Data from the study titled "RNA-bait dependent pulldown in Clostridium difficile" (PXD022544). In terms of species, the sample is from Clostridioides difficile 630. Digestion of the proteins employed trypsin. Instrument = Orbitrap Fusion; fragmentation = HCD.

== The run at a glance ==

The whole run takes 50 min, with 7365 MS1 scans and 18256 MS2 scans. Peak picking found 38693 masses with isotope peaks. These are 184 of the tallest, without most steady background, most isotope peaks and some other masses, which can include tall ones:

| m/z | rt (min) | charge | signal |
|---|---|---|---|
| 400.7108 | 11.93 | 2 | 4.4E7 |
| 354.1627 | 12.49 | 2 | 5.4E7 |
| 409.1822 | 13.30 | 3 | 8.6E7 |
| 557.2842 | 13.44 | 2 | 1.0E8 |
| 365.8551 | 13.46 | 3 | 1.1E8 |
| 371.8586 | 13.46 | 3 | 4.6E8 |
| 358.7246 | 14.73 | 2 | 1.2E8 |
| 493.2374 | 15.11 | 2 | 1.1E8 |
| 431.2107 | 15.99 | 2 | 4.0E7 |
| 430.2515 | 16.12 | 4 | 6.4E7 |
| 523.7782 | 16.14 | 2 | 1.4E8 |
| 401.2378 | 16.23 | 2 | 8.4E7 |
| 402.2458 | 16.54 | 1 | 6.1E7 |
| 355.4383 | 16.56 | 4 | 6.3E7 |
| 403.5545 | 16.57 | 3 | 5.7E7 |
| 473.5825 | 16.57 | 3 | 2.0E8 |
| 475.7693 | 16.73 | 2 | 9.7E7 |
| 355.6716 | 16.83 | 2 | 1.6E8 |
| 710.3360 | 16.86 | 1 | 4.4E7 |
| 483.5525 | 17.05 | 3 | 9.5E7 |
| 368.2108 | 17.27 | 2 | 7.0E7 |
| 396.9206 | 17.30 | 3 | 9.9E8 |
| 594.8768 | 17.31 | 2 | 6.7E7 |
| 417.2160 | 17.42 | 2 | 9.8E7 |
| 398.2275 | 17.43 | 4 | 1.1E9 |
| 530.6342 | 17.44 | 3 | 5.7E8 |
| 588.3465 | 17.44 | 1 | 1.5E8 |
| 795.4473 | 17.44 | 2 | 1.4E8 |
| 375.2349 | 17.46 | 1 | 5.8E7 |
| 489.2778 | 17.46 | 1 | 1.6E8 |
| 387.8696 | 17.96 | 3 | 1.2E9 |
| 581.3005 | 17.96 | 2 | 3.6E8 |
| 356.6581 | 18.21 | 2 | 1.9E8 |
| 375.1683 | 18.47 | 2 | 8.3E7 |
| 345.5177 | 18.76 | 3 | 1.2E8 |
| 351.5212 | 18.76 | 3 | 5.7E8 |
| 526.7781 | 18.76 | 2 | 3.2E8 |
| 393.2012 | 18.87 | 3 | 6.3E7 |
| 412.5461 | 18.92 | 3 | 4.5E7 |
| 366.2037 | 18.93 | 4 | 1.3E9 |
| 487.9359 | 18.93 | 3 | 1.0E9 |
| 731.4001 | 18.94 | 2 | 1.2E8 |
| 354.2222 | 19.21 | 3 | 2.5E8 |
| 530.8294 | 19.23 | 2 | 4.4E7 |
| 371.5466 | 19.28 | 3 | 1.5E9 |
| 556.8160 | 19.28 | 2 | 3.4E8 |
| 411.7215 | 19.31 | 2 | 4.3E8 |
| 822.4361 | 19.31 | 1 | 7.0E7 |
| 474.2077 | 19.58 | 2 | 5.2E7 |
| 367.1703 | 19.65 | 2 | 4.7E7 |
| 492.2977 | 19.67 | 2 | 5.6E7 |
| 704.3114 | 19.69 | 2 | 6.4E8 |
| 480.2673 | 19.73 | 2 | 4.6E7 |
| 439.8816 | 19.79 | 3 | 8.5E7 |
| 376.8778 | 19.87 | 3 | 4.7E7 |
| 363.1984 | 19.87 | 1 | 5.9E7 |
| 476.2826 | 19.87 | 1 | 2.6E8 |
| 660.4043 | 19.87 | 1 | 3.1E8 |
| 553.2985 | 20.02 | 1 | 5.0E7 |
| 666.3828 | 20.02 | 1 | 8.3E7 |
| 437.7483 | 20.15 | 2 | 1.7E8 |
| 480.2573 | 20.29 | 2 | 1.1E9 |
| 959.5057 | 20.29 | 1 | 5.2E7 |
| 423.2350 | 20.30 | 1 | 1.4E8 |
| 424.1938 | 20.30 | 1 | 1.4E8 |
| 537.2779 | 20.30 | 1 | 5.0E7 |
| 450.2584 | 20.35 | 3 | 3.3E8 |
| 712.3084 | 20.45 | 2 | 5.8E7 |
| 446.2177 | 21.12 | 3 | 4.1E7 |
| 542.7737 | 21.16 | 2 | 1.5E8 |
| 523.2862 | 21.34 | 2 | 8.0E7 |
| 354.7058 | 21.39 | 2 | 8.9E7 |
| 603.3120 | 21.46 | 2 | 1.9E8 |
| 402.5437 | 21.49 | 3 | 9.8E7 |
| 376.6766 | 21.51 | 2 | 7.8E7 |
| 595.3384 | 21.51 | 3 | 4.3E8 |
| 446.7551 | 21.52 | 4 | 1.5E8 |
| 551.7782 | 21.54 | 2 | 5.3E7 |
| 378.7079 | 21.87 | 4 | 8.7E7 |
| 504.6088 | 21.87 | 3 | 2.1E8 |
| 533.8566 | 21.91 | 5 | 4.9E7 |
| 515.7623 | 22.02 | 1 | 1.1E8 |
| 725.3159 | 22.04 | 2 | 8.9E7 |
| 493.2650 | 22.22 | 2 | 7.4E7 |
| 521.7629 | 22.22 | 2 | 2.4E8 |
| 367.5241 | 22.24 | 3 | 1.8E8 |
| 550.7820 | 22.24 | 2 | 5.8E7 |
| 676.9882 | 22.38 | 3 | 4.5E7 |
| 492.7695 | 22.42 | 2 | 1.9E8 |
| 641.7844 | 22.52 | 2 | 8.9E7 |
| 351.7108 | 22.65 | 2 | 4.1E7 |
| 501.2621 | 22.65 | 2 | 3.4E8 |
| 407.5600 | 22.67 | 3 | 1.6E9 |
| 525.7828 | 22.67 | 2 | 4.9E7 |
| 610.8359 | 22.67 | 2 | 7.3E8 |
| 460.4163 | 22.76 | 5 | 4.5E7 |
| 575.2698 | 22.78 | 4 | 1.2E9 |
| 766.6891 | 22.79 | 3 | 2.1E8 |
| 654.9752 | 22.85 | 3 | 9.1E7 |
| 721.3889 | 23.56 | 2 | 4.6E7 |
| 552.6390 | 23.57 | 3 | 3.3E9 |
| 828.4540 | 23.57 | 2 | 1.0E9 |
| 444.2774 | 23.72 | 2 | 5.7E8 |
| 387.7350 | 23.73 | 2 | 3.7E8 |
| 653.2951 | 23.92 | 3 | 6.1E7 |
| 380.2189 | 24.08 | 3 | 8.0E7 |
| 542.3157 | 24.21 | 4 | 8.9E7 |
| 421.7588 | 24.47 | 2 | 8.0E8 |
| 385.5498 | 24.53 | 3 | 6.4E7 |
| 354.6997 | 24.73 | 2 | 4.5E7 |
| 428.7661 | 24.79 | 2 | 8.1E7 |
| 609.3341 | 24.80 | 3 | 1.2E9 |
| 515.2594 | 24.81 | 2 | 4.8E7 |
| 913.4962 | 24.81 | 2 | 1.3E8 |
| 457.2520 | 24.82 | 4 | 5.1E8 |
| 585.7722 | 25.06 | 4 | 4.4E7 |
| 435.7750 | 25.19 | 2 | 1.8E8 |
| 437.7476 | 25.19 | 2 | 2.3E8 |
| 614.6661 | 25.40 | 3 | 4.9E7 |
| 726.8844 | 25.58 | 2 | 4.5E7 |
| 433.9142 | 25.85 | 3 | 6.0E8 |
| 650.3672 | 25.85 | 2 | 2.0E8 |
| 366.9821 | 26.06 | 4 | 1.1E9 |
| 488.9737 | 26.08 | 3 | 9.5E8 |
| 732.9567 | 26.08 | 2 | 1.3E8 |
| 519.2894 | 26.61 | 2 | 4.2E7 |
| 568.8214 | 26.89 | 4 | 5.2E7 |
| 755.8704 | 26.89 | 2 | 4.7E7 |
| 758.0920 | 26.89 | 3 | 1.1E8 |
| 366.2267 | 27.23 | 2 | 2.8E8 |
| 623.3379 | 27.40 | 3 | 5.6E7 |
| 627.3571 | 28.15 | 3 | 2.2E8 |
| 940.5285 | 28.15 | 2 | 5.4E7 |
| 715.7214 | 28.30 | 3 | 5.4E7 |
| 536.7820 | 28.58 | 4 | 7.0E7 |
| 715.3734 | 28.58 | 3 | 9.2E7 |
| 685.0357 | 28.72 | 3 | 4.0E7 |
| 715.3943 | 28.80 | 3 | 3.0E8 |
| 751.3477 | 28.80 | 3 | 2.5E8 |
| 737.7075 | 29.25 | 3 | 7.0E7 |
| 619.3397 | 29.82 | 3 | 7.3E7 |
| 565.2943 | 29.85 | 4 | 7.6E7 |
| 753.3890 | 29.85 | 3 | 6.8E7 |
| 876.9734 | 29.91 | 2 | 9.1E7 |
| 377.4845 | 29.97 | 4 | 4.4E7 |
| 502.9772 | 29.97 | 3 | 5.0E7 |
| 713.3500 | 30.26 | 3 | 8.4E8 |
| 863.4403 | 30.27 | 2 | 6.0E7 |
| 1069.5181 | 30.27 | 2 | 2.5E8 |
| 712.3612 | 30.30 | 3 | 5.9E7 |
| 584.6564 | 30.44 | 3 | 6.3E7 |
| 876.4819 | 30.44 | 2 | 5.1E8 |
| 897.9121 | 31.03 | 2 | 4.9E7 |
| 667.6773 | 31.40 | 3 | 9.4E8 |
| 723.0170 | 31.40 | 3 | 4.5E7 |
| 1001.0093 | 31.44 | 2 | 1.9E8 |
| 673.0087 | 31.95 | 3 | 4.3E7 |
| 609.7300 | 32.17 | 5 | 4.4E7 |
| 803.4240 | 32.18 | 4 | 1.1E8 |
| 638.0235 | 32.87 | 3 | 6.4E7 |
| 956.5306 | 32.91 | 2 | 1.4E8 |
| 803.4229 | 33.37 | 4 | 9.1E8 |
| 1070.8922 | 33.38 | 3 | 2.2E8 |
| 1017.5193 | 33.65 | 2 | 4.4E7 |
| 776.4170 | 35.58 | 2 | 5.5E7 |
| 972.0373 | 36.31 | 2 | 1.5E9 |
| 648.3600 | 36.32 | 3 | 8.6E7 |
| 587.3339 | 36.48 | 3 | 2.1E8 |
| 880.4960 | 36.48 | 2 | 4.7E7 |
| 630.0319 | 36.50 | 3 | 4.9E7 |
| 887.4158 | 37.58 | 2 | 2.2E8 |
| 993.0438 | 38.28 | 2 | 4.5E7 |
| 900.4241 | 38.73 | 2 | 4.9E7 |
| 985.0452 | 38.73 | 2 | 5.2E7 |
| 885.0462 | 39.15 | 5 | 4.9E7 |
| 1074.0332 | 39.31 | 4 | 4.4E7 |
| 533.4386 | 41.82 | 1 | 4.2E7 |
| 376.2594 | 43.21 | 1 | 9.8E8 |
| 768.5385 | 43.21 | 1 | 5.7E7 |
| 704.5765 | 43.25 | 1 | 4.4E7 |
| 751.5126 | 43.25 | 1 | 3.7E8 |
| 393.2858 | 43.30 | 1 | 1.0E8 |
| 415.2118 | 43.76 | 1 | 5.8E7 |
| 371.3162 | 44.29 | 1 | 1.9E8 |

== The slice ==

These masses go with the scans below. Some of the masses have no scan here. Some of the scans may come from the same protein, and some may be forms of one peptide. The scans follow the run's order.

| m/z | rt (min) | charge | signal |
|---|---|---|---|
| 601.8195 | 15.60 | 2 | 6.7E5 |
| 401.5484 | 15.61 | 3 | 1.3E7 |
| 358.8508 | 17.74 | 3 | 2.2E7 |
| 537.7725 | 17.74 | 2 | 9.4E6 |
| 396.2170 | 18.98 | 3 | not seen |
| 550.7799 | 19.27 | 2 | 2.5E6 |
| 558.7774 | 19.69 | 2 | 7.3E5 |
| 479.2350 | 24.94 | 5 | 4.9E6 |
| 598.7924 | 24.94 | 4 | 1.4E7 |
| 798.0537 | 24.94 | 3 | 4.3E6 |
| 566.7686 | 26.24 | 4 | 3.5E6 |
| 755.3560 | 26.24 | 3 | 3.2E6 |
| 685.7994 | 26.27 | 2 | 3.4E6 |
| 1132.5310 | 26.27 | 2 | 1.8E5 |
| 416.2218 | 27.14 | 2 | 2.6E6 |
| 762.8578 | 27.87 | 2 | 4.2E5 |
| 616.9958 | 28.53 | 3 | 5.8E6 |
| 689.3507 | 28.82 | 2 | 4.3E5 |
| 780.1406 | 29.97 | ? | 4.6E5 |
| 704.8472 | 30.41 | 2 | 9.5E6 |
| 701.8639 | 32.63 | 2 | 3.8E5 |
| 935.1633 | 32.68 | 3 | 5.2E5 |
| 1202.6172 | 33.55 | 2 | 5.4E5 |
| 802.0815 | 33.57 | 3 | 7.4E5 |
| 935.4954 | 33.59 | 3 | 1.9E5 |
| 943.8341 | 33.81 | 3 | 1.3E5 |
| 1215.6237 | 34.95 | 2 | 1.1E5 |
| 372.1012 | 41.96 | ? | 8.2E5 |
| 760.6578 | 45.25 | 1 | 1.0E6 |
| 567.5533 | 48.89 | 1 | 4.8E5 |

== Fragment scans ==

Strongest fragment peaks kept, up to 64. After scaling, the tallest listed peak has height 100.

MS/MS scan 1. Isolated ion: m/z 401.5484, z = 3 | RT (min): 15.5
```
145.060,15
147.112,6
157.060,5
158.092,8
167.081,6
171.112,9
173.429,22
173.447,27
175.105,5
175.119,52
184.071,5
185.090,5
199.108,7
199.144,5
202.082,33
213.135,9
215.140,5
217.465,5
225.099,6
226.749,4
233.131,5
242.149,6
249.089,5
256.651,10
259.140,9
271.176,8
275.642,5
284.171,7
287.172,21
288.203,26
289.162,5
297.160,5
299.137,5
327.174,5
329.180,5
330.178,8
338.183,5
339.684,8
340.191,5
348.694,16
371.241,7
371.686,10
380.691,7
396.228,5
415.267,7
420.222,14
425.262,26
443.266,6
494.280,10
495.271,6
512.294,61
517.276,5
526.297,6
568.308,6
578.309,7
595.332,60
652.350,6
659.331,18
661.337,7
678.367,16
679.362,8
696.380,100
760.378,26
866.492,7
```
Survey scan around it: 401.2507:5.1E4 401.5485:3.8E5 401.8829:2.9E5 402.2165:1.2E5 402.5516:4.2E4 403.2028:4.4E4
Sequence: KSGGITM(ox)SHLR
Certainty: almost certain
Other candidates: -
Source protein: Pyruvate:ferredoxin oxidoreductase (pfo, Q183B6)
Ions assigned:
mz,ion
158.092,y(1)-NH3
175.119,y(1)
184.071,int. SGG-H2O
199.108,b(2)-NH3
202.082,int. SGG
213.135,y(3) 2+
256.651,y(4) 2+
271.176,y(2)-NH3
288.203,y(2)
329.180,int. GGIT
330.178,b(4)
338.183,int. SHL
348.694,y(6)-CH4SO 2+
371.686,y(6)-H2O 2+
380.691,y(6) 2+
415.267,a(5)
425.262,y(3)
443.266,b(5)
494.280,y(4)-H2O
495.271,y(4)-NH3
512.294,y(4)
526.297,b(6)-H2O
595.332,y(5)-CH4SO
659.331,y(5)
696.380,y(6)-CH4SO
760.378,y(6)

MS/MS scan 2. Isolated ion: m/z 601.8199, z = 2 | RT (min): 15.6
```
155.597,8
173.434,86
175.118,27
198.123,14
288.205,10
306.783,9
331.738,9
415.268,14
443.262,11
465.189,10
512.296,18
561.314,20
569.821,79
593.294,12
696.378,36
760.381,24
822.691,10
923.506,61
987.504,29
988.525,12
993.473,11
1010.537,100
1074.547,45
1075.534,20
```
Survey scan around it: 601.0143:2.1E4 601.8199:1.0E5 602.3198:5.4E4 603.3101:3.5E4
Same neutral mass as scan 1, at another charge and at about the same time. Shared peaks include scan 1's b(5), y(1), y(2), y(4) and y(6).
Sequence: KSGGITM(ox)SHLR
Certainty: almost certain
Other candidates: -
Source protein: Pyruvate:ferredoxin oxidoreductase (pfo, Q183B6)
Ions assigned:
mz,ion
175.118,y(1)
198.123,b(2)-H2O
288.205,y(2)
415.268,a(5)
443.262,b(5)
512.296,y(4)
569.821,precursor-CH4SO 2+
696.378,y(6)-CH4SO
760.381,y(6)
923.506,y(9)-CH4SO
987.504,y(9)
1010.537,y(10)-CH4SO
1074.547,y(10)

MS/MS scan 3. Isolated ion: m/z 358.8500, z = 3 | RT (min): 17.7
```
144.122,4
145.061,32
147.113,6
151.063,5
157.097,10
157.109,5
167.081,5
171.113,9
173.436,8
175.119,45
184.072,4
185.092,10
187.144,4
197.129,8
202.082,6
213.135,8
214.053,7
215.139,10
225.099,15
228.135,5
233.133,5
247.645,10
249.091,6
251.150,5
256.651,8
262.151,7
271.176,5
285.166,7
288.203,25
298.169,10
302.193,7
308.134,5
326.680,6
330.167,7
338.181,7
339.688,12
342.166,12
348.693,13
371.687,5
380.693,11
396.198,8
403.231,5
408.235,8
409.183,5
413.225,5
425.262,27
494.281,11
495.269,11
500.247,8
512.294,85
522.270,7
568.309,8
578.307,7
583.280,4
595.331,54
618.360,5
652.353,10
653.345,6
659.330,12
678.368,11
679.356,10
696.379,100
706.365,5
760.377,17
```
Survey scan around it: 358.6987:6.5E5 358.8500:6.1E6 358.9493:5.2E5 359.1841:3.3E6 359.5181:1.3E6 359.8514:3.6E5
Compared with scan 1, this peptide measures about 128.10 Da lighter. Shared peaks include that scan's y(2), y(3), y(3) 2+, y(4), y(4) 2+, y(5), y(6) and y(6) 2+. Shifted by that mass: scan 1's b(4) to 202.082 (b(3) here).
Sequence: SGGITM(ox)SHLR
Certainty: almost certain
Other candidates: -
Source protein: Pyruvate:ferredoxin oxidoreductase (pfo, Q183B6)
Ions assigned:
mz,ion
145.061,b(2)
157.109,y(1)-H2O
171.113,int. GI
175.119,y(1)
184.072,b(3)-H2O
187.144,int. IT-CO
197.129,int. IT-H2O
202.082,b(3)
213.135,y(3) 2+
215.139,int. IT
225.099,int. SH
228.135,int. GGI
247.645,y(4)-H2O 2+
249.091,int. TM(ox)
251.150,int. HL
256.651,y(4) 2+
271.176,y(2)-NH3
288.203,y(2)
298.169,y(5)-CH4SO 2+
330.167,y(5) 2+
338.181,int. SHL
348.693,y(6)-CH4SO 2+
371.687,y(6)-H2O 2+
380.693,y(6) 2+
408.235,y(3)-NH3
425.262,y(3)
494.281,y(4)-H2O
495.269,y(4)-NH3
512.294,y(4)
595.331,y(5)-CH4SO
659.330,y(5)
696.379,y(6)-CH4SO
760.377,y(6)

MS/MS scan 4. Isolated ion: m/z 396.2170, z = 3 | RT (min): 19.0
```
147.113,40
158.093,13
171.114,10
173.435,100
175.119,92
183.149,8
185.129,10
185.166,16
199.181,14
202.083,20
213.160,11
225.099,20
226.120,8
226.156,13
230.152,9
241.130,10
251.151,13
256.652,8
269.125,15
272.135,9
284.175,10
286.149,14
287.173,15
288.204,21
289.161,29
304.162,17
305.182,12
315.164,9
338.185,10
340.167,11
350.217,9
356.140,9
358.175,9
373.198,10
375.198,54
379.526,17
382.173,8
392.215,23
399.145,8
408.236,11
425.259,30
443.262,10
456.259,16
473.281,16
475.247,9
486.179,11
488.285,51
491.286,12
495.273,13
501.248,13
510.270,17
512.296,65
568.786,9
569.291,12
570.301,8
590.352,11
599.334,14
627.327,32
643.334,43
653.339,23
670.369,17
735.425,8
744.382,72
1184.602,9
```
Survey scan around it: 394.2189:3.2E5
Relative to scan 1, the neutral mass is about 15.99 Da lighter. The peaks in common include scan 1's b(5), y(1), y(2), y(3), y(4) and y(4) 2+. Shifted by that mass: that scan's y(5) to 643.334, y(6) to 744.382.
Sequence: KSGGITMSHLR
Certainty: almost certain
Other candidates: -
Source protein: Pyruvate:ferredoxin oxidoreductase (pfo, Q183B6)
Ions assigned:
mz,ion
158.093,y(1)-NH3
175.119,y(1)
202.083,int. SGG
256.652,y(4) 2+
288.204,y(2)
315.164,int. SGGI
338.185,b(7) 2+
356.140,int. MSH
408.236,y(3)-NH3
425.259,y(3)
443.262,b(5)
495.273,y(4)-NH3
512.296,y(4)
643.334,y(5)
744.382,y(6)

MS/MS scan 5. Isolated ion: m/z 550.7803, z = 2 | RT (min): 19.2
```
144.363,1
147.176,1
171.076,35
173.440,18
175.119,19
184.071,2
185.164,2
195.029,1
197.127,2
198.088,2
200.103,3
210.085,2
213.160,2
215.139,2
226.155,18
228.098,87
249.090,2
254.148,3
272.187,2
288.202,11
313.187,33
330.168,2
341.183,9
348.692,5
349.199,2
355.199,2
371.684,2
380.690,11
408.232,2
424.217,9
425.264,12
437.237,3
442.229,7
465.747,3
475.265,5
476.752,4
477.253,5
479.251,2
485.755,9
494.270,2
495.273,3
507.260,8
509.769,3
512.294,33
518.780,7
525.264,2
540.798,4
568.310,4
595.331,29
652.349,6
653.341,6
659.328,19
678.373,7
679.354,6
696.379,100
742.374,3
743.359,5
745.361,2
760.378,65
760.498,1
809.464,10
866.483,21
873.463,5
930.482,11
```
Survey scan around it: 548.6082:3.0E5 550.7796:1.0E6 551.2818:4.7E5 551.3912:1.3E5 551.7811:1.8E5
Against scan 3, this peptide measures about 26.02 Da heavier. The peaks in common include that scan's y(1), y(2), y(3), y(4), y(5), y(5) 2+, y(6) and y(6) 2+. Moved by the same mass: that scan's b(2) to 171.076, b(3) to 228.098.
Sequence: (+26)-SGGITM(ox)SHLR
Certainty: more likely than not
Other candidates: -
Source protein: Pyruvate:ferredoxin oxidoreductase (pfo, Q183B6), if the peptide is right
Ions assigned:
mz,ion
171.076,b(2)
175.119,y(1)
197.127,int. IT-H2O
200.103,a(3)
210.085,b(3)-H2O
215.139,int. IT
228.098,b(3)
249.090,int. TM(ox)
288.202,y(2)
313.187,a(4)
330.168,y(5) 2+
341.183,b(4)
348.692,y(6)-CH4SO 2+
371.684,y(6)-H2O 2+
380.690,y(6) 2+
408.232,y(3)-NH3
424.217,b(5)-H2O
425.264,y(3)
437.237,y(7) 2+
442.229,b(5)
465.747,y(8) 2+
495.273,y(4)-NH3
512.294,y(4)
518.780,precursor-CH4SO 2+
525.264,b(6)-CH4SO
595.331,y(5)-CH4SO
659.328,y(5)
696.379,y(6)-CH4SO
742.374,y(6)-H2O
743.359,y(6)-NH3
760.378,y(6)
809.464,y(7)-CH4SO
866.483,y(8)-CH4SO
873.463,y(7)
930.482,y(8)

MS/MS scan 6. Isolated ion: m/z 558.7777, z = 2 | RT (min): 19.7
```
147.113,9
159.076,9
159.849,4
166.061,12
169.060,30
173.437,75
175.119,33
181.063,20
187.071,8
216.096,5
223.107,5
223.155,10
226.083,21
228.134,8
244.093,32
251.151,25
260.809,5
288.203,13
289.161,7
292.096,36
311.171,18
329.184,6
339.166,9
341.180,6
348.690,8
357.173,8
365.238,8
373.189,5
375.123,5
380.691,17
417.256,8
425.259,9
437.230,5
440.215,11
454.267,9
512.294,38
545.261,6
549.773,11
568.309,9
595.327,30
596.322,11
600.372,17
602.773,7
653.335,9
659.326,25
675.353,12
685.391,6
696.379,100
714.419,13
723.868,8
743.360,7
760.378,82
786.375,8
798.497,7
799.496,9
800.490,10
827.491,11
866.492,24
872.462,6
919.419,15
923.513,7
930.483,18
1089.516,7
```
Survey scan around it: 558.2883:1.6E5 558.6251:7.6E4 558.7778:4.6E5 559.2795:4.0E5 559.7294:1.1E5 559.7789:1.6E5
Relative to scan 3, the neutral mass is about 42.01 Da heavier. Recurring here: scan 3's y(1), y(2), y(3), y(4), y(5), y(6) and y(6) 2+. Shifted by that mass: scan 3's b(2) to 187.071, b(3) to 244.093.
Sequence: (ac)-SGGITM(ox)SHLR
Certainty: highly likely
Other candidates: -
Source protein: Pyruvate:ferredoxin oxidoreductase (pfo, Q183B6)
Ions assigned:
mz,ion
159.076,a(2)
169.060,b(2)-H2O
175.119,y(1)
187.071,b(2)
216.096,a(3)
226.083,b(3)-H2O
228.134,int. GGI
244.093,b(3)
288.203,y(2)
329.184,a(4)
339.166,b(4)-H2O
348.690,y(6)-CH4SO 2+
357.173,b(4)
380.691,y(6) 2+
425.259,y(3)
437.230,y(7) 2+
440.215,b(5)-H2O
512.294,y(4)
549.773,precursor-H2O 2+
595.327,y(5)-CH4SO
659.326,y(5)
696.379,y(6)-CH4SO
743.360,y(6)-NH3
760.378,y(6)
930.483,y(8)

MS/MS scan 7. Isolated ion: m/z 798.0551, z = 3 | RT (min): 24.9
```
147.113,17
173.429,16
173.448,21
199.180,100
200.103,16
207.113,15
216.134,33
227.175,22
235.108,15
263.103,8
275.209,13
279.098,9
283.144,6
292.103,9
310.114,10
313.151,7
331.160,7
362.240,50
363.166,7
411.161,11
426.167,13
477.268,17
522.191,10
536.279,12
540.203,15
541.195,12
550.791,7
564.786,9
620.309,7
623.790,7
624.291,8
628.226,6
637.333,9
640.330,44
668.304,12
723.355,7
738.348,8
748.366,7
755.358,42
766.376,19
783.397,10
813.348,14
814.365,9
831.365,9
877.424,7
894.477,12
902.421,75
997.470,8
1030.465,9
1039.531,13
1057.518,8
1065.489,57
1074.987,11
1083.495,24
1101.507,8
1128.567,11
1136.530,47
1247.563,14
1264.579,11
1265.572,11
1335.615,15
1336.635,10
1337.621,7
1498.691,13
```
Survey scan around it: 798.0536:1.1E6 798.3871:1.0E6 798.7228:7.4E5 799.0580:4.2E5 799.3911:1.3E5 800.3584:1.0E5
Sequence: IIGDHTEKYAQAYFDYDSKK
Certainty: almost certain
Other candidates: -
Source protein: Pyruvate:ferredoxin oxidoreductase (pfo, Q183B6)
Ions assigned:
mz,ion
147.113,y(1)
199.180,a(2)
200.103,int. AQ
207.113,int. YA-CO
216.134,int. SK
227.175,b(2)
235.108,int. YA
263.103,int. FD
275.209,y(2)
279.098,int. DY
310.114,int. GDH
313.151,int. DSK-H2O
331.160,int. DSK
362.240,y(3)
363.166,int. YAQ
411.161,int. GDHT
426.167,int. YFD
477.268,y(4)
536.279,b(5)
541.195,int. FDYD
564.786,b(10) 2+
620.309,b(11)-NH3 2+
623.790,y(10)-H2O 2+
624.291,y(10)-NH3 2+
637.333,b(6)
640.330,y(5)
668.304,y(11) 2+
748.366,b(7)-H2O
755.358,y(6)
766.376,b(7)
877.424,b(8)-NH3
894.477,b(8)
902.421,y(7)
997.470,y(16) 2+
1039.531,b(9)-H2O
1057.518,b(9)
1065.489,y(8)
1074.987,y(18)-NH3 2+
1083.495,y(18) 2+
1128.567,b(10)
1136.530,y(9)
1247.563,y(10)-NH3
1264.579,y(10)
1265.572,y(10) iso1
1335.615,y(11)
1498.691,y(12)

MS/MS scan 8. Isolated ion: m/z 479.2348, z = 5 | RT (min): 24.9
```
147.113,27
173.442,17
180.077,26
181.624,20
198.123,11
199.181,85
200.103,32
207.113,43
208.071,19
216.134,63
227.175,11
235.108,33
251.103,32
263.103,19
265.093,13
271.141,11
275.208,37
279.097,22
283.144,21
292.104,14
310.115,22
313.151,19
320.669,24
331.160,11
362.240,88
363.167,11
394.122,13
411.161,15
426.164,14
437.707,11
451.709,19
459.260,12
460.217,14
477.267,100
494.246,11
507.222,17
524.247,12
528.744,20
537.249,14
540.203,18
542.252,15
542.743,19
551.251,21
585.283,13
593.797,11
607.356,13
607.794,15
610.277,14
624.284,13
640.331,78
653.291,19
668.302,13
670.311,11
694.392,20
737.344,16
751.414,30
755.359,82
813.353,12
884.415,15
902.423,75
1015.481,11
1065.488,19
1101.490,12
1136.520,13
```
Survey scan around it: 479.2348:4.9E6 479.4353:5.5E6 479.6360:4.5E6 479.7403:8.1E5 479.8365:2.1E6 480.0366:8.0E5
The same neutral mass as scan 7, at another charge and at about the same time. The peaks in common include scan 7's y(2), y(3), y(4), y(5), y(6), y(7), y(8) and y(9).
Sequence: IIGDHTEKYAQAYFDYDSKK
Certainty: almost certain
Other candidates: -
Source protein: Pyruvate:ferredoxin oxidoreductase (pfo, Q183B6)
Ions assigned:
mz,ion
147.113,y(1)
181.624,y(3) 2+
198.123,int. SK-H2O
199.181,a(2)
200.103,int. AQ
207.113,int. YA-CO
216.134,int. SK
227.175,b(2)
235.108,int. YA
251.103,int. DY-CO
263.103,int. FD
271.141,int. AQA
275.208,y(2)
279.097,int. DY
310.115,int. GDH
313.151,int. DSK-H2O
320.669,y(5) 2+
331.160,int. DSK
362.240,y(3)
363.167,int. YAQ
394.122,int. DYD
411.161,int. GDHT
426.164,int. YFD
459.260,y(4)-H2O
477.267,y(4)
524.247,y(8)-H2O 2+
624.284,y(10)-NH3 2+
640.331,y(5)
737.344,y(6)-H2O
755.359,y(6)
884.415,y(7)-H2O
902.423,y(7)
1065.488,y(8)
1136.520,y(9)

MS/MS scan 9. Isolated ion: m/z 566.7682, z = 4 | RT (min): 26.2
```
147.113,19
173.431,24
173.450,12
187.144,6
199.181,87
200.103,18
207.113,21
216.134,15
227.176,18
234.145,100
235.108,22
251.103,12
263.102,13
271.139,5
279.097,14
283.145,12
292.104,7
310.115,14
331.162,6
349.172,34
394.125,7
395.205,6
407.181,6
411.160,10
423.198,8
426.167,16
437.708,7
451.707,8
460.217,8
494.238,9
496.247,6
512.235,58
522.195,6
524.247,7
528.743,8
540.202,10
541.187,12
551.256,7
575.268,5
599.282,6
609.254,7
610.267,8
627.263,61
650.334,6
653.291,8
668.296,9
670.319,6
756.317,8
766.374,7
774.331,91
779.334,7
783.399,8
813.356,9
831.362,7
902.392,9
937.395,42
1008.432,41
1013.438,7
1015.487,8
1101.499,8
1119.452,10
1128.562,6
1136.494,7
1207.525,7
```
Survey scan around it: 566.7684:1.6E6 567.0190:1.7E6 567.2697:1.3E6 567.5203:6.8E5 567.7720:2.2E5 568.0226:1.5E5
Compared with scan 8, this peptide measures about 128.09 Da lighter. Recurring here: that scan's b(2) and y(1). Moved by the same mass: that scan's y(3) to 234.145 (y(2) here), y(4) to 349.172 (y(3) here), y(5) to 512.235 (y(4) here), y(6) to 627.263 (y(5) here), y(7) to 774.331 (y(6) here).
Sequence: IIGDHTEKYAQAYFDYDSK
Certainty: almost certain
Other candidates: -
Source protein: Pyruvate:ferredoxin oxidoreductase (pfo, Q183B6)
Ions assigned:
mz,ion
147.113,y(1)
199.181,a(2)
200.103,int. AQ
207.113,int. YA-CO
216.134,y(2)-H2O
227.176,b(2)
234.145,y(2)
235.108,int. YA
251.103,int. DY-CO
263.102,int. FD
271.139,int. AQA
279.097,int. DY
310.115,int. GDH
331.162,y(3)-H2O
349.172,y(3)
394.125,int. DYD
411.160,int. GDHT
423.198,int. IGDH
426.167,int. YFD
512.235,y(4)
609.254,y(5)-H2O
627.263,y(5)
756.317,y(6)-H2O
766.374,b(7)
774.331,y(6)
937.395,y(7)
1008.432,y(8)
1128.562,b(10)
1136.494,y(9)
1207.525,y(10)

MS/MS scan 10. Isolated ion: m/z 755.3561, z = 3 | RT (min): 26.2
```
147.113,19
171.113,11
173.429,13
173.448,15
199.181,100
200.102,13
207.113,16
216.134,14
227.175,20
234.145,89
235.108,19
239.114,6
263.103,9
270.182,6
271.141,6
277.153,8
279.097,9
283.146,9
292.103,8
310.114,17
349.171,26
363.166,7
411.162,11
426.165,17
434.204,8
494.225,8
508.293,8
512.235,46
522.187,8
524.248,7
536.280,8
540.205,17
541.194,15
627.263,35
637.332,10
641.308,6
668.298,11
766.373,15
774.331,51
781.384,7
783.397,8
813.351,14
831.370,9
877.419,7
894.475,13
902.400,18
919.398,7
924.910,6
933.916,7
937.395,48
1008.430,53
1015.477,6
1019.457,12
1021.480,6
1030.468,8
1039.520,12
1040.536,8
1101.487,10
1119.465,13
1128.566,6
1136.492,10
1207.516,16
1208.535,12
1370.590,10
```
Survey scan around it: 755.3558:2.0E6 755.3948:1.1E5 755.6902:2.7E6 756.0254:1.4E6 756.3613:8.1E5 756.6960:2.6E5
Same neutral mass as scan 9, in a different charge state and at about the same time. Recurring here: scan 9's y(3), y(4), y(5), y(6), y(7), y(8), y(9) and y(10).
Sequence: IIGDHTEKYAQAYFDYDSK
Certainty: almost certain
Other candidates: -
Source protein: Pyruvate:ferredoxin oxidoreductase (pfo, Q183B6)
Ions assigned:
mz,ion
147.113,y(1)
171.113,int. IG
199.181,a(2)
200.102,int. AQ
207.113,int. YA-CO
216.134,y(2)-H2O
227.175,b(2)
234.145,y(2)
235.108,int. YA
239.114,int. HT
263.103,int. FD
271.141,int. AQA
279.097,int. DY
310.114,int. GDH
349.171,y(3)
363.166,int. YAQ
411.162,int. GDHT
426.165,int. YFD
434.204,int. YAQA
494.225,y(4)-H2O
512.235,y(4)
536.280,b(5)
541.194,int. FDYD
627.263,y(5)
637.332,b(6)
766.373,b(7)
774.331,y(6)
894.475,b(8)
924.910,y(15)-NH3 2+
937.395,y(7)
1008.430,y(8)
1039.520,b(9)-H2O
1119.465,y(9)-NH3
1128.566,b(10)
1136.492,y(9)
1207.516,y(10)
1370.590,y(11)

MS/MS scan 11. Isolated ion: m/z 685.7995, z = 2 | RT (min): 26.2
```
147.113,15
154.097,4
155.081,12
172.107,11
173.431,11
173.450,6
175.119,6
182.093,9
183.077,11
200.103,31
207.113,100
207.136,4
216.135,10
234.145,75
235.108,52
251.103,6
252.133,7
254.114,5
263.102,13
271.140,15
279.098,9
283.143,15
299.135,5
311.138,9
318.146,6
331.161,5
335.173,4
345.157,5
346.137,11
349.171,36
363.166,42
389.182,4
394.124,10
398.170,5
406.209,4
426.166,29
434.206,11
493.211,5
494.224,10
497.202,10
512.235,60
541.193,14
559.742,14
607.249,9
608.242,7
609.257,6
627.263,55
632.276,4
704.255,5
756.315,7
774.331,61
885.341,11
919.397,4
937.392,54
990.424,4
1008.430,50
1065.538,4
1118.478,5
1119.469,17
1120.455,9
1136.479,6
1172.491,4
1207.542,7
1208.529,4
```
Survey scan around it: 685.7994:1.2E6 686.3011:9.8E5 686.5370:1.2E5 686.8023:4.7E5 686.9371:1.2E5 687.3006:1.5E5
Relative to scan 9, this peptide measures about 893.46 Da lighter. Shared peaks include that scan's y(2), y(3), y(4), y(5), y(6), y(7), y(8) and y(9). Shifted by that mass: scan 9's b(10) to 235.108 (b(2) here).
Sequence: YAQAYFDYDSK
Certainty: almost certain
Other candidates: -
Source protein: Pyruvate:ferredoxin oxidoreductase (pfo, Q183B6)
Ions assigned:
mz,ion
147.113,y(1)
172.107,int. AQ-CO
200.103,int. AQ
207.113,a(2)
216.135,y(2)-H2O
234.145,y(2)
235.108,b(2)
251.103,int. DY-CO
263.102,int. FD
271.140,int. AQA
279.098,int. DY
283.143,int. YF-CO
311.138,int. YF
331.161,y(3)-H2O
335.173,a(3)
345.157,b(3)-H2O
346.137,b(3)-NH3
349.171,y(3)
363.166,b(3)
394.124,int. DYD
406.209,a(4)
426.166,int. YFD
434.206,b(4)
494.224,y(4)-H2O
497.202,int. AYFD
512.235,y(4)
541.193,int. FDYD
559.742,y(9)-H2O 2+
609.257,y(5)-H2O
627.263,y(5)
756.315,y(6)-H2O
774.331,y(6)
937.392,y(7)
990.424,y(8)-H2O
1008.430,y(8)
1118.478,y(9)-H2O
1119.469,y(9)-NH3
1136.479,y(9)

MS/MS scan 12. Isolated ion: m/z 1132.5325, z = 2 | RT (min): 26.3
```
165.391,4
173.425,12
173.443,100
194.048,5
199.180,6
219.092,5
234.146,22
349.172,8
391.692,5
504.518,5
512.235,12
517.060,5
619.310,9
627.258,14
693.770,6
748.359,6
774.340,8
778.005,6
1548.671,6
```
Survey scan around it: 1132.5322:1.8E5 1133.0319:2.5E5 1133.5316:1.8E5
The same neutral mass as scan 10, at another charge and at about the same time. Recurring here: scan 10's y(2), y(3), y(4), y(5) and y(6).
Sequence: IIGDHTEKYAQAYFDYDSK
Certainty: highly likely
Other candidates: -
Source protein: Pyruvate:ferredoxin oxidoreductase (pfo, Q183B6)
Ions assigned:
mz,ion
199.180,a(2)
234.146,y(2)
349.172,y(3)
512.235,y(4)
619.310,b(6)-H2O
627.258,y(5)
748.359,b(7)-H2O
774.340,y(6)

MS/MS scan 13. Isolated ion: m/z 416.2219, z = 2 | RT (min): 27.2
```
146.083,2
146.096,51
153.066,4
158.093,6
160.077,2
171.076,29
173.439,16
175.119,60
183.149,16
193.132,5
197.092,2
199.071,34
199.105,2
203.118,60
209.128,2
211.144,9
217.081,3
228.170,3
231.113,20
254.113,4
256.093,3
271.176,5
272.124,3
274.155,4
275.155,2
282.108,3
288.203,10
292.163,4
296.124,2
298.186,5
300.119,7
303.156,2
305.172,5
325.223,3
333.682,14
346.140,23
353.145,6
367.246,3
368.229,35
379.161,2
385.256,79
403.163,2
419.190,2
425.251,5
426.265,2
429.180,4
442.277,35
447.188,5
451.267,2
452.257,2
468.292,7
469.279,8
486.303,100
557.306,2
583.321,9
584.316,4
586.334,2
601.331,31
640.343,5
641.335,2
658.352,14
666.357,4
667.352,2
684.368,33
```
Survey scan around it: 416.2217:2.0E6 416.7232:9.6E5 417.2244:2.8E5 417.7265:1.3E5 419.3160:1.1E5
Sequence: (+26)-FGDTPIR
Certainty: highly likely
Other candidates: -
Source protein: Pyruvate:ferredoxin oxidoreductase (pfo, Q183B6)
Ions assigned:
mz,ion
146.096,a(1)
158.093,y(1)-NH3
175.119,y(1)
183.149,int. PI-CO
199.071,int. DT-H2O
203.118,a(2)
211.144,int. PI
217.081,int. DT
231.113,b(2)
271.176,y(2)-NH3
288.203,y(2)
292.163,y(5)-H2O 2+
346.140,b(3)
367.246,y(3)-H2O
368.229,y(3)-NH3
385.256,y(3)
419.190,a(4)
429.180,b(4)-H2O
447.188,b(4)
468.292,y(4)-H2O
469.279,y(4)-NH3
486.303,y(4)
583.321,y(5)-H2O
601.331,y(5)
640.343,y(6)-H2O
658.352,y(6)

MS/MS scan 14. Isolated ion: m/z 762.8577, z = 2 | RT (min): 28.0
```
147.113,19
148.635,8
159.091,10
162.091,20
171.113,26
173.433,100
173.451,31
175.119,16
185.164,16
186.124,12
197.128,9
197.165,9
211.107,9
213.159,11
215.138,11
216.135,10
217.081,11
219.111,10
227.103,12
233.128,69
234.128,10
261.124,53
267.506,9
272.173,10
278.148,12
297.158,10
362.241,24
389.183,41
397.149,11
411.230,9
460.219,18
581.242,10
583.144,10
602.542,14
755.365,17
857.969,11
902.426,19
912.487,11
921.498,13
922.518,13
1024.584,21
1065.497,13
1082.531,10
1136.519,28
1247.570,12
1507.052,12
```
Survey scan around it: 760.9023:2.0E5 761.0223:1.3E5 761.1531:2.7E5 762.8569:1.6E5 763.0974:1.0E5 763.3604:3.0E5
Relative to scan 8, this peptide measures about 867.44 Da lighter. The peaks in common include scan 8's y(1), y(3), y(6), y(7), y(8) and y(9).
Sequence: (+26)-YAQAYFDYDSKK
Certainty: highly likely
Other candidates: -
Source protein: Pyruvate:ferredoxin oxidoreductase (pfo, Q183B6)
Ions assigned:
mz,ion
147.113,y(1)
162.091,a(1)
233.128,a(2)
261.124,b(2)
362.241,y(3)
389.183,b(3)
460.219,b(4)
755.365,y(6)
902.426,y(7)
1065.497,y(8)
1136.519,y(9)
1247.570,y(10)-NH3

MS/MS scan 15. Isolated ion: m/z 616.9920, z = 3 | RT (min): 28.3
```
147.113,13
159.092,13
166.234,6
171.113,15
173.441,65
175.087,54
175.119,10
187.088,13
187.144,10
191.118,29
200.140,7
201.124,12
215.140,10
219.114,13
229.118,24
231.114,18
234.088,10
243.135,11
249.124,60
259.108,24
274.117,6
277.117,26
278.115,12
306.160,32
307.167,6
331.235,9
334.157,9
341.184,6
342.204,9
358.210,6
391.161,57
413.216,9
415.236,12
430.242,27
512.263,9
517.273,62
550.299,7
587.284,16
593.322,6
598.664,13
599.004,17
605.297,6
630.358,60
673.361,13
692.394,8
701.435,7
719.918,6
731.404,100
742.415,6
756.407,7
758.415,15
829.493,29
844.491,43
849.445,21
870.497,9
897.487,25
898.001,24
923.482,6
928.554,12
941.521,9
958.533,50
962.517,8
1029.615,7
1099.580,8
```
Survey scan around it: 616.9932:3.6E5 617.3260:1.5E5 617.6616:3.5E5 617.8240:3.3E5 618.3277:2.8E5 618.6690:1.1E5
Sequence: FWGLGSDGTVGANKQAIK
Certainty: highly likely
Other candidates: -
Source protein: Pyruvate:ferredoxin oxidoreductase (pfo, Q183B6)
Ions assigned:
mz,ion
147.113,y(1)
159.092,Imm-W
306.160,a(2)
331.235,y(3)
334.157,b(2)
673.361,y(14) 2+
701.435,y(6)
758.415,y(16) 2+
829.493,y(8)
928.554,y(9)
1029.615,y(10)

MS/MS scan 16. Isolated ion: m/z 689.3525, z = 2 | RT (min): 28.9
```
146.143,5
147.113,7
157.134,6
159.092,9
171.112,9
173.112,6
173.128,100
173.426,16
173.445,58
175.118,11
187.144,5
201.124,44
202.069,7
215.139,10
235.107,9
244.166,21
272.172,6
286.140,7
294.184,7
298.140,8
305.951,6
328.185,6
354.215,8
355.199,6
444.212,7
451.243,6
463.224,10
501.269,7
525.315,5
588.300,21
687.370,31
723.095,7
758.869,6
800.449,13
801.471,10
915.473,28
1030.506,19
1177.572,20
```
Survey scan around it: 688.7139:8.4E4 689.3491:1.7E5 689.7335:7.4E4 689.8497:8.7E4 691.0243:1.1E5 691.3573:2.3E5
Sequence: TVFDN(deam)LVSEQPK
Certainty: almost certain
Other candidates: -
Source protein: Pyruvate:ferredoxin oxidoreductase (pfo, Q183B6)
Ions assigned:
mz,ion
147.113,y(1)
173.128,a(2)
201.124,b(2)
244.166,y(2)
328.185,int. N(deam)LV
354.215,y(3)-H2O
355.199,y(3)-NH3
444.212,int. VSEQ
463.224,b(4)
501.269,y(4)
588.300,y(5)
687.370,y(6)
800.449,y(7)
915.473,y(8)
1030.506,y(9)
1177.572,y(10)

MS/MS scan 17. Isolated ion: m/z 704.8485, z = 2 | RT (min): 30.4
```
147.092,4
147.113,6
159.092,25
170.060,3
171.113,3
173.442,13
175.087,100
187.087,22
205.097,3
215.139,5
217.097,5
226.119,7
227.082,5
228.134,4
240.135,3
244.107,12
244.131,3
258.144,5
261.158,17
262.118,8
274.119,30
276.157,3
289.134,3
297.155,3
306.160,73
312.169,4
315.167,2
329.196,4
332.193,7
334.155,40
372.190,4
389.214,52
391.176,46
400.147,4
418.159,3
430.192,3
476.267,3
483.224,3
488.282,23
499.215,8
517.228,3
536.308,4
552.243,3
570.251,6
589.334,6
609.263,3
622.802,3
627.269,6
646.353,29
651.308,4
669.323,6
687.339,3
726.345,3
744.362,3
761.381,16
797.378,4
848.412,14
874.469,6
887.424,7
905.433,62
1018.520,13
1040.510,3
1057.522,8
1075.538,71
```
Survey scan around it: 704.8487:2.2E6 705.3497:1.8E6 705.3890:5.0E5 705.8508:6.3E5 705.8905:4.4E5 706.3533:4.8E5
Compared with scan 15, the neutral mass is about 440.27 Da lighter. The peaks in common include scan 15's b(2) and y(1). Shifted by that mass: that scan's y(6) to 261.158 (y(2) here), y(8) to 389.214 (y(4) here), y(9) to 488.282 (y(5) here), y(10) to 589.334 (y(6) here).
Sequence: FWGLGSDGTVGANK
Certainty: almost certain
Other candidates: -
Source protein: Pyruvate:ferredoxin oxidoreductase (pfo, Q183B6)
Ions assigned:
mz,ion
147.113,y(1)
159.092,Imm-W
171.113,int. GL
228.134,int. GLG
240.135,int. LGS-H2O
244.107,int. WG
244.131,y(2)-NH3
258.144,int. LGS
261.158,y(2)
306.160,a(2)
315.167,y(3)-NH3
332.193,y(3)
334.155,b(2)
372.190,y(4)-NH3
389.214,y(4)
391.176,b(3)
488.282,y(5)
589.334,y(6)
622.802,y(13)-NH3 2+
646.353,y(7)
744.362,y(8)-NH3
761.381,y(8)
848.412,y(9)
887.424,y(10)-H2O
905.433,y(10)
1018.520,y(11)
1057.522,y(12)-H2O
1075.538,y(12)

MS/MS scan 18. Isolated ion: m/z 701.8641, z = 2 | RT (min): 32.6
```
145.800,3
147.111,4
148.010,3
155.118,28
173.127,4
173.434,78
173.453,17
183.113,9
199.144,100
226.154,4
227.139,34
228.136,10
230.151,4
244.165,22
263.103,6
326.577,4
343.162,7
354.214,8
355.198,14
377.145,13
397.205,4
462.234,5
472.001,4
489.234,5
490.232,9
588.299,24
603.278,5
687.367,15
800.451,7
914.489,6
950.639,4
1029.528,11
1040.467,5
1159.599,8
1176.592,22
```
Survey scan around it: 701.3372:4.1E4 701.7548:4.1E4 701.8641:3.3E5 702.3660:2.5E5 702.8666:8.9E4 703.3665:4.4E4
Compared with scan 16, the neutral mass is about 25.02 Da heavier. Shared peaks include that scan's y(1), y(2), y(5), y(6) and y(7).
Sequence: (+26)-TVFDNLVSEQPK
Certainty: highly likely
Other candidates: -
Source protein: Pyruvate:ferredoxin oxidoreductase (pfo, Q183B6)
Ions assigned:
mz,ion
147.111,y(1)
199.144,a(2)
226.154,y(2)-H2O
227.139,b(2)
228.136,int. NL
244.165,y(2)
263.103,int. FD
343.162,int. DNL
354.214,y(3)-H2O
355.198,y(3)-NH3
377.145,int. FDN
489.234,b(4)
490.232,int. FDNL
588.299,y(5)
603.278,b(5)
687.367,y(6)
800.451,y(7)
914.489,y(8)
1029.528,y(9)
1176.592,y(10)

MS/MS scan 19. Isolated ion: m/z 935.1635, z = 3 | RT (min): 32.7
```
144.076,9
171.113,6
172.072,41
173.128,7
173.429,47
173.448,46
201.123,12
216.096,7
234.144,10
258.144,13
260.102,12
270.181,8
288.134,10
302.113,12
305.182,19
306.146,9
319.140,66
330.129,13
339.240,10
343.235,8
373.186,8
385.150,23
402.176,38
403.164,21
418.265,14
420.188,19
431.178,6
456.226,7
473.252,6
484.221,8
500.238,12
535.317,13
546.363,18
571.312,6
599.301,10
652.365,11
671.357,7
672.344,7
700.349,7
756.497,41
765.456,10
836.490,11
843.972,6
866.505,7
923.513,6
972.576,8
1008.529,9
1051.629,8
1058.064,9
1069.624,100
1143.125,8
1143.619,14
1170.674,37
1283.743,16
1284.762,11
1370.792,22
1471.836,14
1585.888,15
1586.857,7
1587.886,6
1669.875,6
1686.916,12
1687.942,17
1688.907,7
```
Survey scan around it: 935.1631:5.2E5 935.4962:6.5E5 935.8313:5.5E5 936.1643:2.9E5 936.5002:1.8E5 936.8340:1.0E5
Sequence: NGFTVGIVDDVTNTSLTPSEPIKIASK
Certainty: almost certain
Other candidates: -
Source protein: Pyruvate:ferredoxin oxidoreductase (pfo, Q183B6)
Ions assigned:
mz,ion
144.076,a(2)
171.113,int. GI
172.072,b(2)
201.123,y(4)-NH3 2+
216.096,int. TN
234.144,y(2)
258.144,int. TVG
270.181,int. VGI
288.134,int. GFT-H2O
302.113,b(3)-NH3
305.182,y(3)
306.146,int. GFT
319.140,b(3)
330.129,int. VDD
339.240,int. PIK
402.176,b(4)-H2O
403.164,b(4)-NH3
418.265,y(4)
420.188,b(4)
431.178,int. DDVT
535.317,y(10) 2+
546.363,y(5)
652.365,int. PSEPIK
671.357,b(7)-H2O
756.497,y(7)
843.972,y(16) 2+
972.576,y(9)
1008.529,y(19) 2+
1058.064,y(20) 2+
1069.624,y(10)
1143.125,y(22) 2+
1143.619,y(22) 2+ iso1
1170.674,y(11)
1370.792,y(13)
1471.836,y(14)
1585.888,y(15)
1686.916,y(16)

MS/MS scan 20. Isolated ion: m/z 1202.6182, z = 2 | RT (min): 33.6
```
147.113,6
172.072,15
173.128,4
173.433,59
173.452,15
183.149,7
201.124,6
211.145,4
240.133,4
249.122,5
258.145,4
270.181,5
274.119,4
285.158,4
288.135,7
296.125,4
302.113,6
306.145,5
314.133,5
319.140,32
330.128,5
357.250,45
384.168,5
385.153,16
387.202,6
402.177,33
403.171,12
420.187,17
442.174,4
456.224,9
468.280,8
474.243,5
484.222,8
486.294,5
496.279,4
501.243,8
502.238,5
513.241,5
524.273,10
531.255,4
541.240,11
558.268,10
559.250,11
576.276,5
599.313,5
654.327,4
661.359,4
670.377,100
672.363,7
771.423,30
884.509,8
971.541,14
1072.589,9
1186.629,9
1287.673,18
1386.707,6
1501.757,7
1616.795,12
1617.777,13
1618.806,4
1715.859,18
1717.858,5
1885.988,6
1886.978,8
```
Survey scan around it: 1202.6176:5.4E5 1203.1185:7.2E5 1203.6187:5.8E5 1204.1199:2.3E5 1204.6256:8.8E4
Compared with scan 19, this peptide measures about 399.25 Da lighter. Shared peaks include that scan's b(2), b(3) and b(4). Moved by the same mass: that scan's y(5) to 147.113 (y(1) here), y(7) to 357.250 (y(3) here), y(10) to 670.377 (y(6) here), y(11) to 771.423 (y(7) here), y(13) to 971.541 (y(9) here).
Sequence: NGFTVGIVDDVTNTSLTPSEPIK
Certainty: almost certain
Other candidates: -
Source protein: Pyruvate:ferredoxin oxidoreductase (pfo, Q183B6)
Ions assigned:
mz,ion
147.113,y(1)
172.072,b(2)
173.128,int. TV-CO
183.149,int. PI-CO
201.124,int. TV
211.145,int. PI
240.133,int. TVG-H2O
249.122,int. FT
258.145,int. TVG
270.181,int. VGI
288.135,int. GFT-H2O
296.125,int. PSE-H2O
302.113,b(3)-NH3
306.145,int. GFT
314.133,int. PSE
319.140,b(3)
330.128,int. VDD
357.250,y(3)
402.177,b(4)-H2O
420.187,b(4)
468.280,y(4)-H2O
486.294,y(4)
501.243,b(5)-H2O
524.273,int. PSEPI
558.268,b(6)-H2O
559.250,b(6)-NH3
576.276,b(6)
670.377,y(6)
771.423,y(7)
884.509,y(8)
971.541,y(9)
1072.589,y(10)
1186.629,y(11)
1287.673,y(12)
1616.795,y(15)
1715.859,y(16)
1885.988,y(18)
1886.978,y(18) iso1

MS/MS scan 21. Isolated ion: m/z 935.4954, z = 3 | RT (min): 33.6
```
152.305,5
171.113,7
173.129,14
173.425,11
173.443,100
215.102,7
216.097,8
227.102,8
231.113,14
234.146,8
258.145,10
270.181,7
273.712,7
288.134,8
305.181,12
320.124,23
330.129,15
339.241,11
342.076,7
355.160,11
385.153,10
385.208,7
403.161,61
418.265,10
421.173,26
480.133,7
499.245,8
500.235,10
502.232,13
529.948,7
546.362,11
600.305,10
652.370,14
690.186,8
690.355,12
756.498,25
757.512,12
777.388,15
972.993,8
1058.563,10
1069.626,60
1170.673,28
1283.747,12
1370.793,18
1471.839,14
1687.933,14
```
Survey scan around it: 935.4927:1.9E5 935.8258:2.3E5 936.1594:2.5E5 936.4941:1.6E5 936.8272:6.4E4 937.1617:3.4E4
Against scan 19, this peptide measures about 1.00 Da heavier. Shared peaks include scan 19's y(3), y(4), y(5), y(7), y(10), y(11), y(13) and y(14). Shifted by that mass: scan 19's b(4) to 421.173.
Sequence: N(deam)GFTVGIVDDVTNTSLTPSEPIKIASK
Certainty: almost certain
Other candidates: -
Source protein: Pyruvate:ferredoxin oxidoreductase (pfo, Q183B6)
Ions assigned:
mz,ion
171.113,int. GI
215.102,int. VD
216.097,int. TN
227.102,int. EP
234.146,y(2)
258.145,int. TVG
270.181,int. VGI
305.181,y(3)
320.124,b(3)
330.129,int. VDD
339.241,int. PIK
385.208,int. GIVD
403.161,b(4)-H2O
418.265,y(4)
421.173,b(4)
502.232,b(5)-H2O
546.362,y(5)
652.370,int. PSEPIK
690.355,b(7)
756.498,y(7)
1069.626,y(10)
1170.673,y(11)
1283.747,y(12)
1370.793,y(13)
1471.839,y(14)

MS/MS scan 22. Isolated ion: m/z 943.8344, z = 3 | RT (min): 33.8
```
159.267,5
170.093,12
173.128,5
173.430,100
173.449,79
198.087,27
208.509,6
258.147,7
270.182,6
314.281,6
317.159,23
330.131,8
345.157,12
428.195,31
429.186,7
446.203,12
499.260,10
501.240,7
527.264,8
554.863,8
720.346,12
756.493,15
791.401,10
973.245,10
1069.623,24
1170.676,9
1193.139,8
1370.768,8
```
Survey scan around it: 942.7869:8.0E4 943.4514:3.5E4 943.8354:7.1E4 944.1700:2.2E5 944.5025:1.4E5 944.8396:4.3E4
Sequence: (+26)-NGFTVGIVDDVTNTSLTPSEPIKIASK
Certainty: about even
Other candidates: -
Source protein: Pyruvate:ferredoxin oxidoreductase (pfo, Q183B6), if the peptide is right
Ions assigned:
mz,ion
170.093,a(2)
198.087,b(2)
258.147,int. TVG
270.182,int. VGI
317.159,a(3)
330.131,int. VDD
345.157,b(3)
428.195,b(4)-H2O
446.203,b(4)
527.264,b(5)-H2O
756.493,y(7)
1069.623,y(10)
1170.676,y(11)
1370.768,y(13)

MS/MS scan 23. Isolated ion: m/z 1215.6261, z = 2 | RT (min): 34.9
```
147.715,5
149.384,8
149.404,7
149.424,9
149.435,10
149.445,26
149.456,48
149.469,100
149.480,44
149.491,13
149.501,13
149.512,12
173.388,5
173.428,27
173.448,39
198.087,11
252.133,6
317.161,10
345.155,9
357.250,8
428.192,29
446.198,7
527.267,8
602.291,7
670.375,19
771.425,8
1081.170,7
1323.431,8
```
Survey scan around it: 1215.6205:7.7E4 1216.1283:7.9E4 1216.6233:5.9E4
Sequence: (+26)-NGFTVGIVDDVTNTSLTPSEPIK
Certainty: less likely
Other candidates: -
Source protein: Pyruvate:ferredoxin oxidoreductase (pfo, Q183B6), if the peptide is right
Ions assigned:
mz,ion
198.087,b(2)
317.161,a(3)
345.155,b(3)
357.250,y(3)
428.192,b(4)-H2O
446.198,b(4)
602.291,b(6)
670.375,y(6)
771.425,y(7)

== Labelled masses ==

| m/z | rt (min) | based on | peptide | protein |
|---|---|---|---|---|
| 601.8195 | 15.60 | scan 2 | KSGGITM(ox)SHLR | pfo |
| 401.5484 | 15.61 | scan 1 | KSGGITM(ox)SHLR | pfo |
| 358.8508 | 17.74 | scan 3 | SGGITM(ox)SHLR | pfo |
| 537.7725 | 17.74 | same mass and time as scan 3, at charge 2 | SGGITM(ox)SHLR | pfo |
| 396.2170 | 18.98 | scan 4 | KSGGITMSHLR | pfo |
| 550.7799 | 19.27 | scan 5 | (+26)-SGGITM(ox)SHLR (uncertain) | pfo, if the peptide is right |
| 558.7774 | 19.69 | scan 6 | (ac)-SGGITM(ox)SHLR | pfo |
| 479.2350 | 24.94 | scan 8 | IIGDHTEKYAQAYFDYDSKK | pfo |
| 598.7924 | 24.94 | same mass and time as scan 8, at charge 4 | IIGDHTEKYAQAYFDYDSKK | pfo |
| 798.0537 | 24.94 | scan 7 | IIGDHTEKYAQAYFDYDSKK | pfo |
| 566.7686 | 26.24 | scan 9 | IIGDHTEKYAQAYFDYDSK | pfo |
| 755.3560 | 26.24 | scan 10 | IIGDHTEKYAQAYFDYDSK | pfo |
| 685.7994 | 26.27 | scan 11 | YAQAYFDYDSK | pfo |
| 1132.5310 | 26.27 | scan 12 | IIGDHTEKYAQAYFDYDSK | pfo |
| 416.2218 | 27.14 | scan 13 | (+26)-FGDTPIR | pfo |
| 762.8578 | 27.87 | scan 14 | (+26)-YAQAYFDYDSKK | pfo |
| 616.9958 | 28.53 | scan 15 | FWGLGSDGTVGANKQAIK | pfo |
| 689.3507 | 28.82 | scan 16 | TVFDN(deam)LVSEQPK | pfo |
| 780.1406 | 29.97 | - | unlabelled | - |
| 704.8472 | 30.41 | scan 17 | FWGLGSDGTVGANK | pfo |
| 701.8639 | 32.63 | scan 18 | (+26)-TVFDNLVSEQPK | pfo |
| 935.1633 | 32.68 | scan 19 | NGFTVGIVDDVTNTSLTPSEPIKIASK | pfo |
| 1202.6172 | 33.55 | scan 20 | NGFTVGIVDDVTNTSLTPSEPIK | pfo |
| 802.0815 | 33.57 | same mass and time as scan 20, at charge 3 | NGFTVGIVDDVTNTSLTPSEPIK | pfo |
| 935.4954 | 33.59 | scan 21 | N(deam)GFTVGIVDDVTNTSLTPSEPIKIASK | pfo |
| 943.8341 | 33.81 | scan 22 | (+26)-NGFTVGIVDDVTNTSLTPSEPIKIASK (only a guess) | pfo, if the peptide is right |
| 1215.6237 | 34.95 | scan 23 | (+26)-NGFTVGIVDDVTNTSLTPSEPIK (only a guess) | pfo, if the peptide is right |
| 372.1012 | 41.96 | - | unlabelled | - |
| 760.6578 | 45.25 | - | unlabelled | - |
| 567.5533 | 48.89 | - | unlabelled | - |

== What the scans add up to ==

- Scans 1, 2, 3, 4, 6, 7, 8, 9, 10, 11, 12, 13, 14, 15, 16, 17, 18, 19, 20 and 21: 12 peptides of Pyruvate:ferredoxin oxidoreductase (pfo, Q183B6). These scans cover residues 376-414 and 421-475 of its 1179 residues. Scans 5, 22 and 23 may belong here too.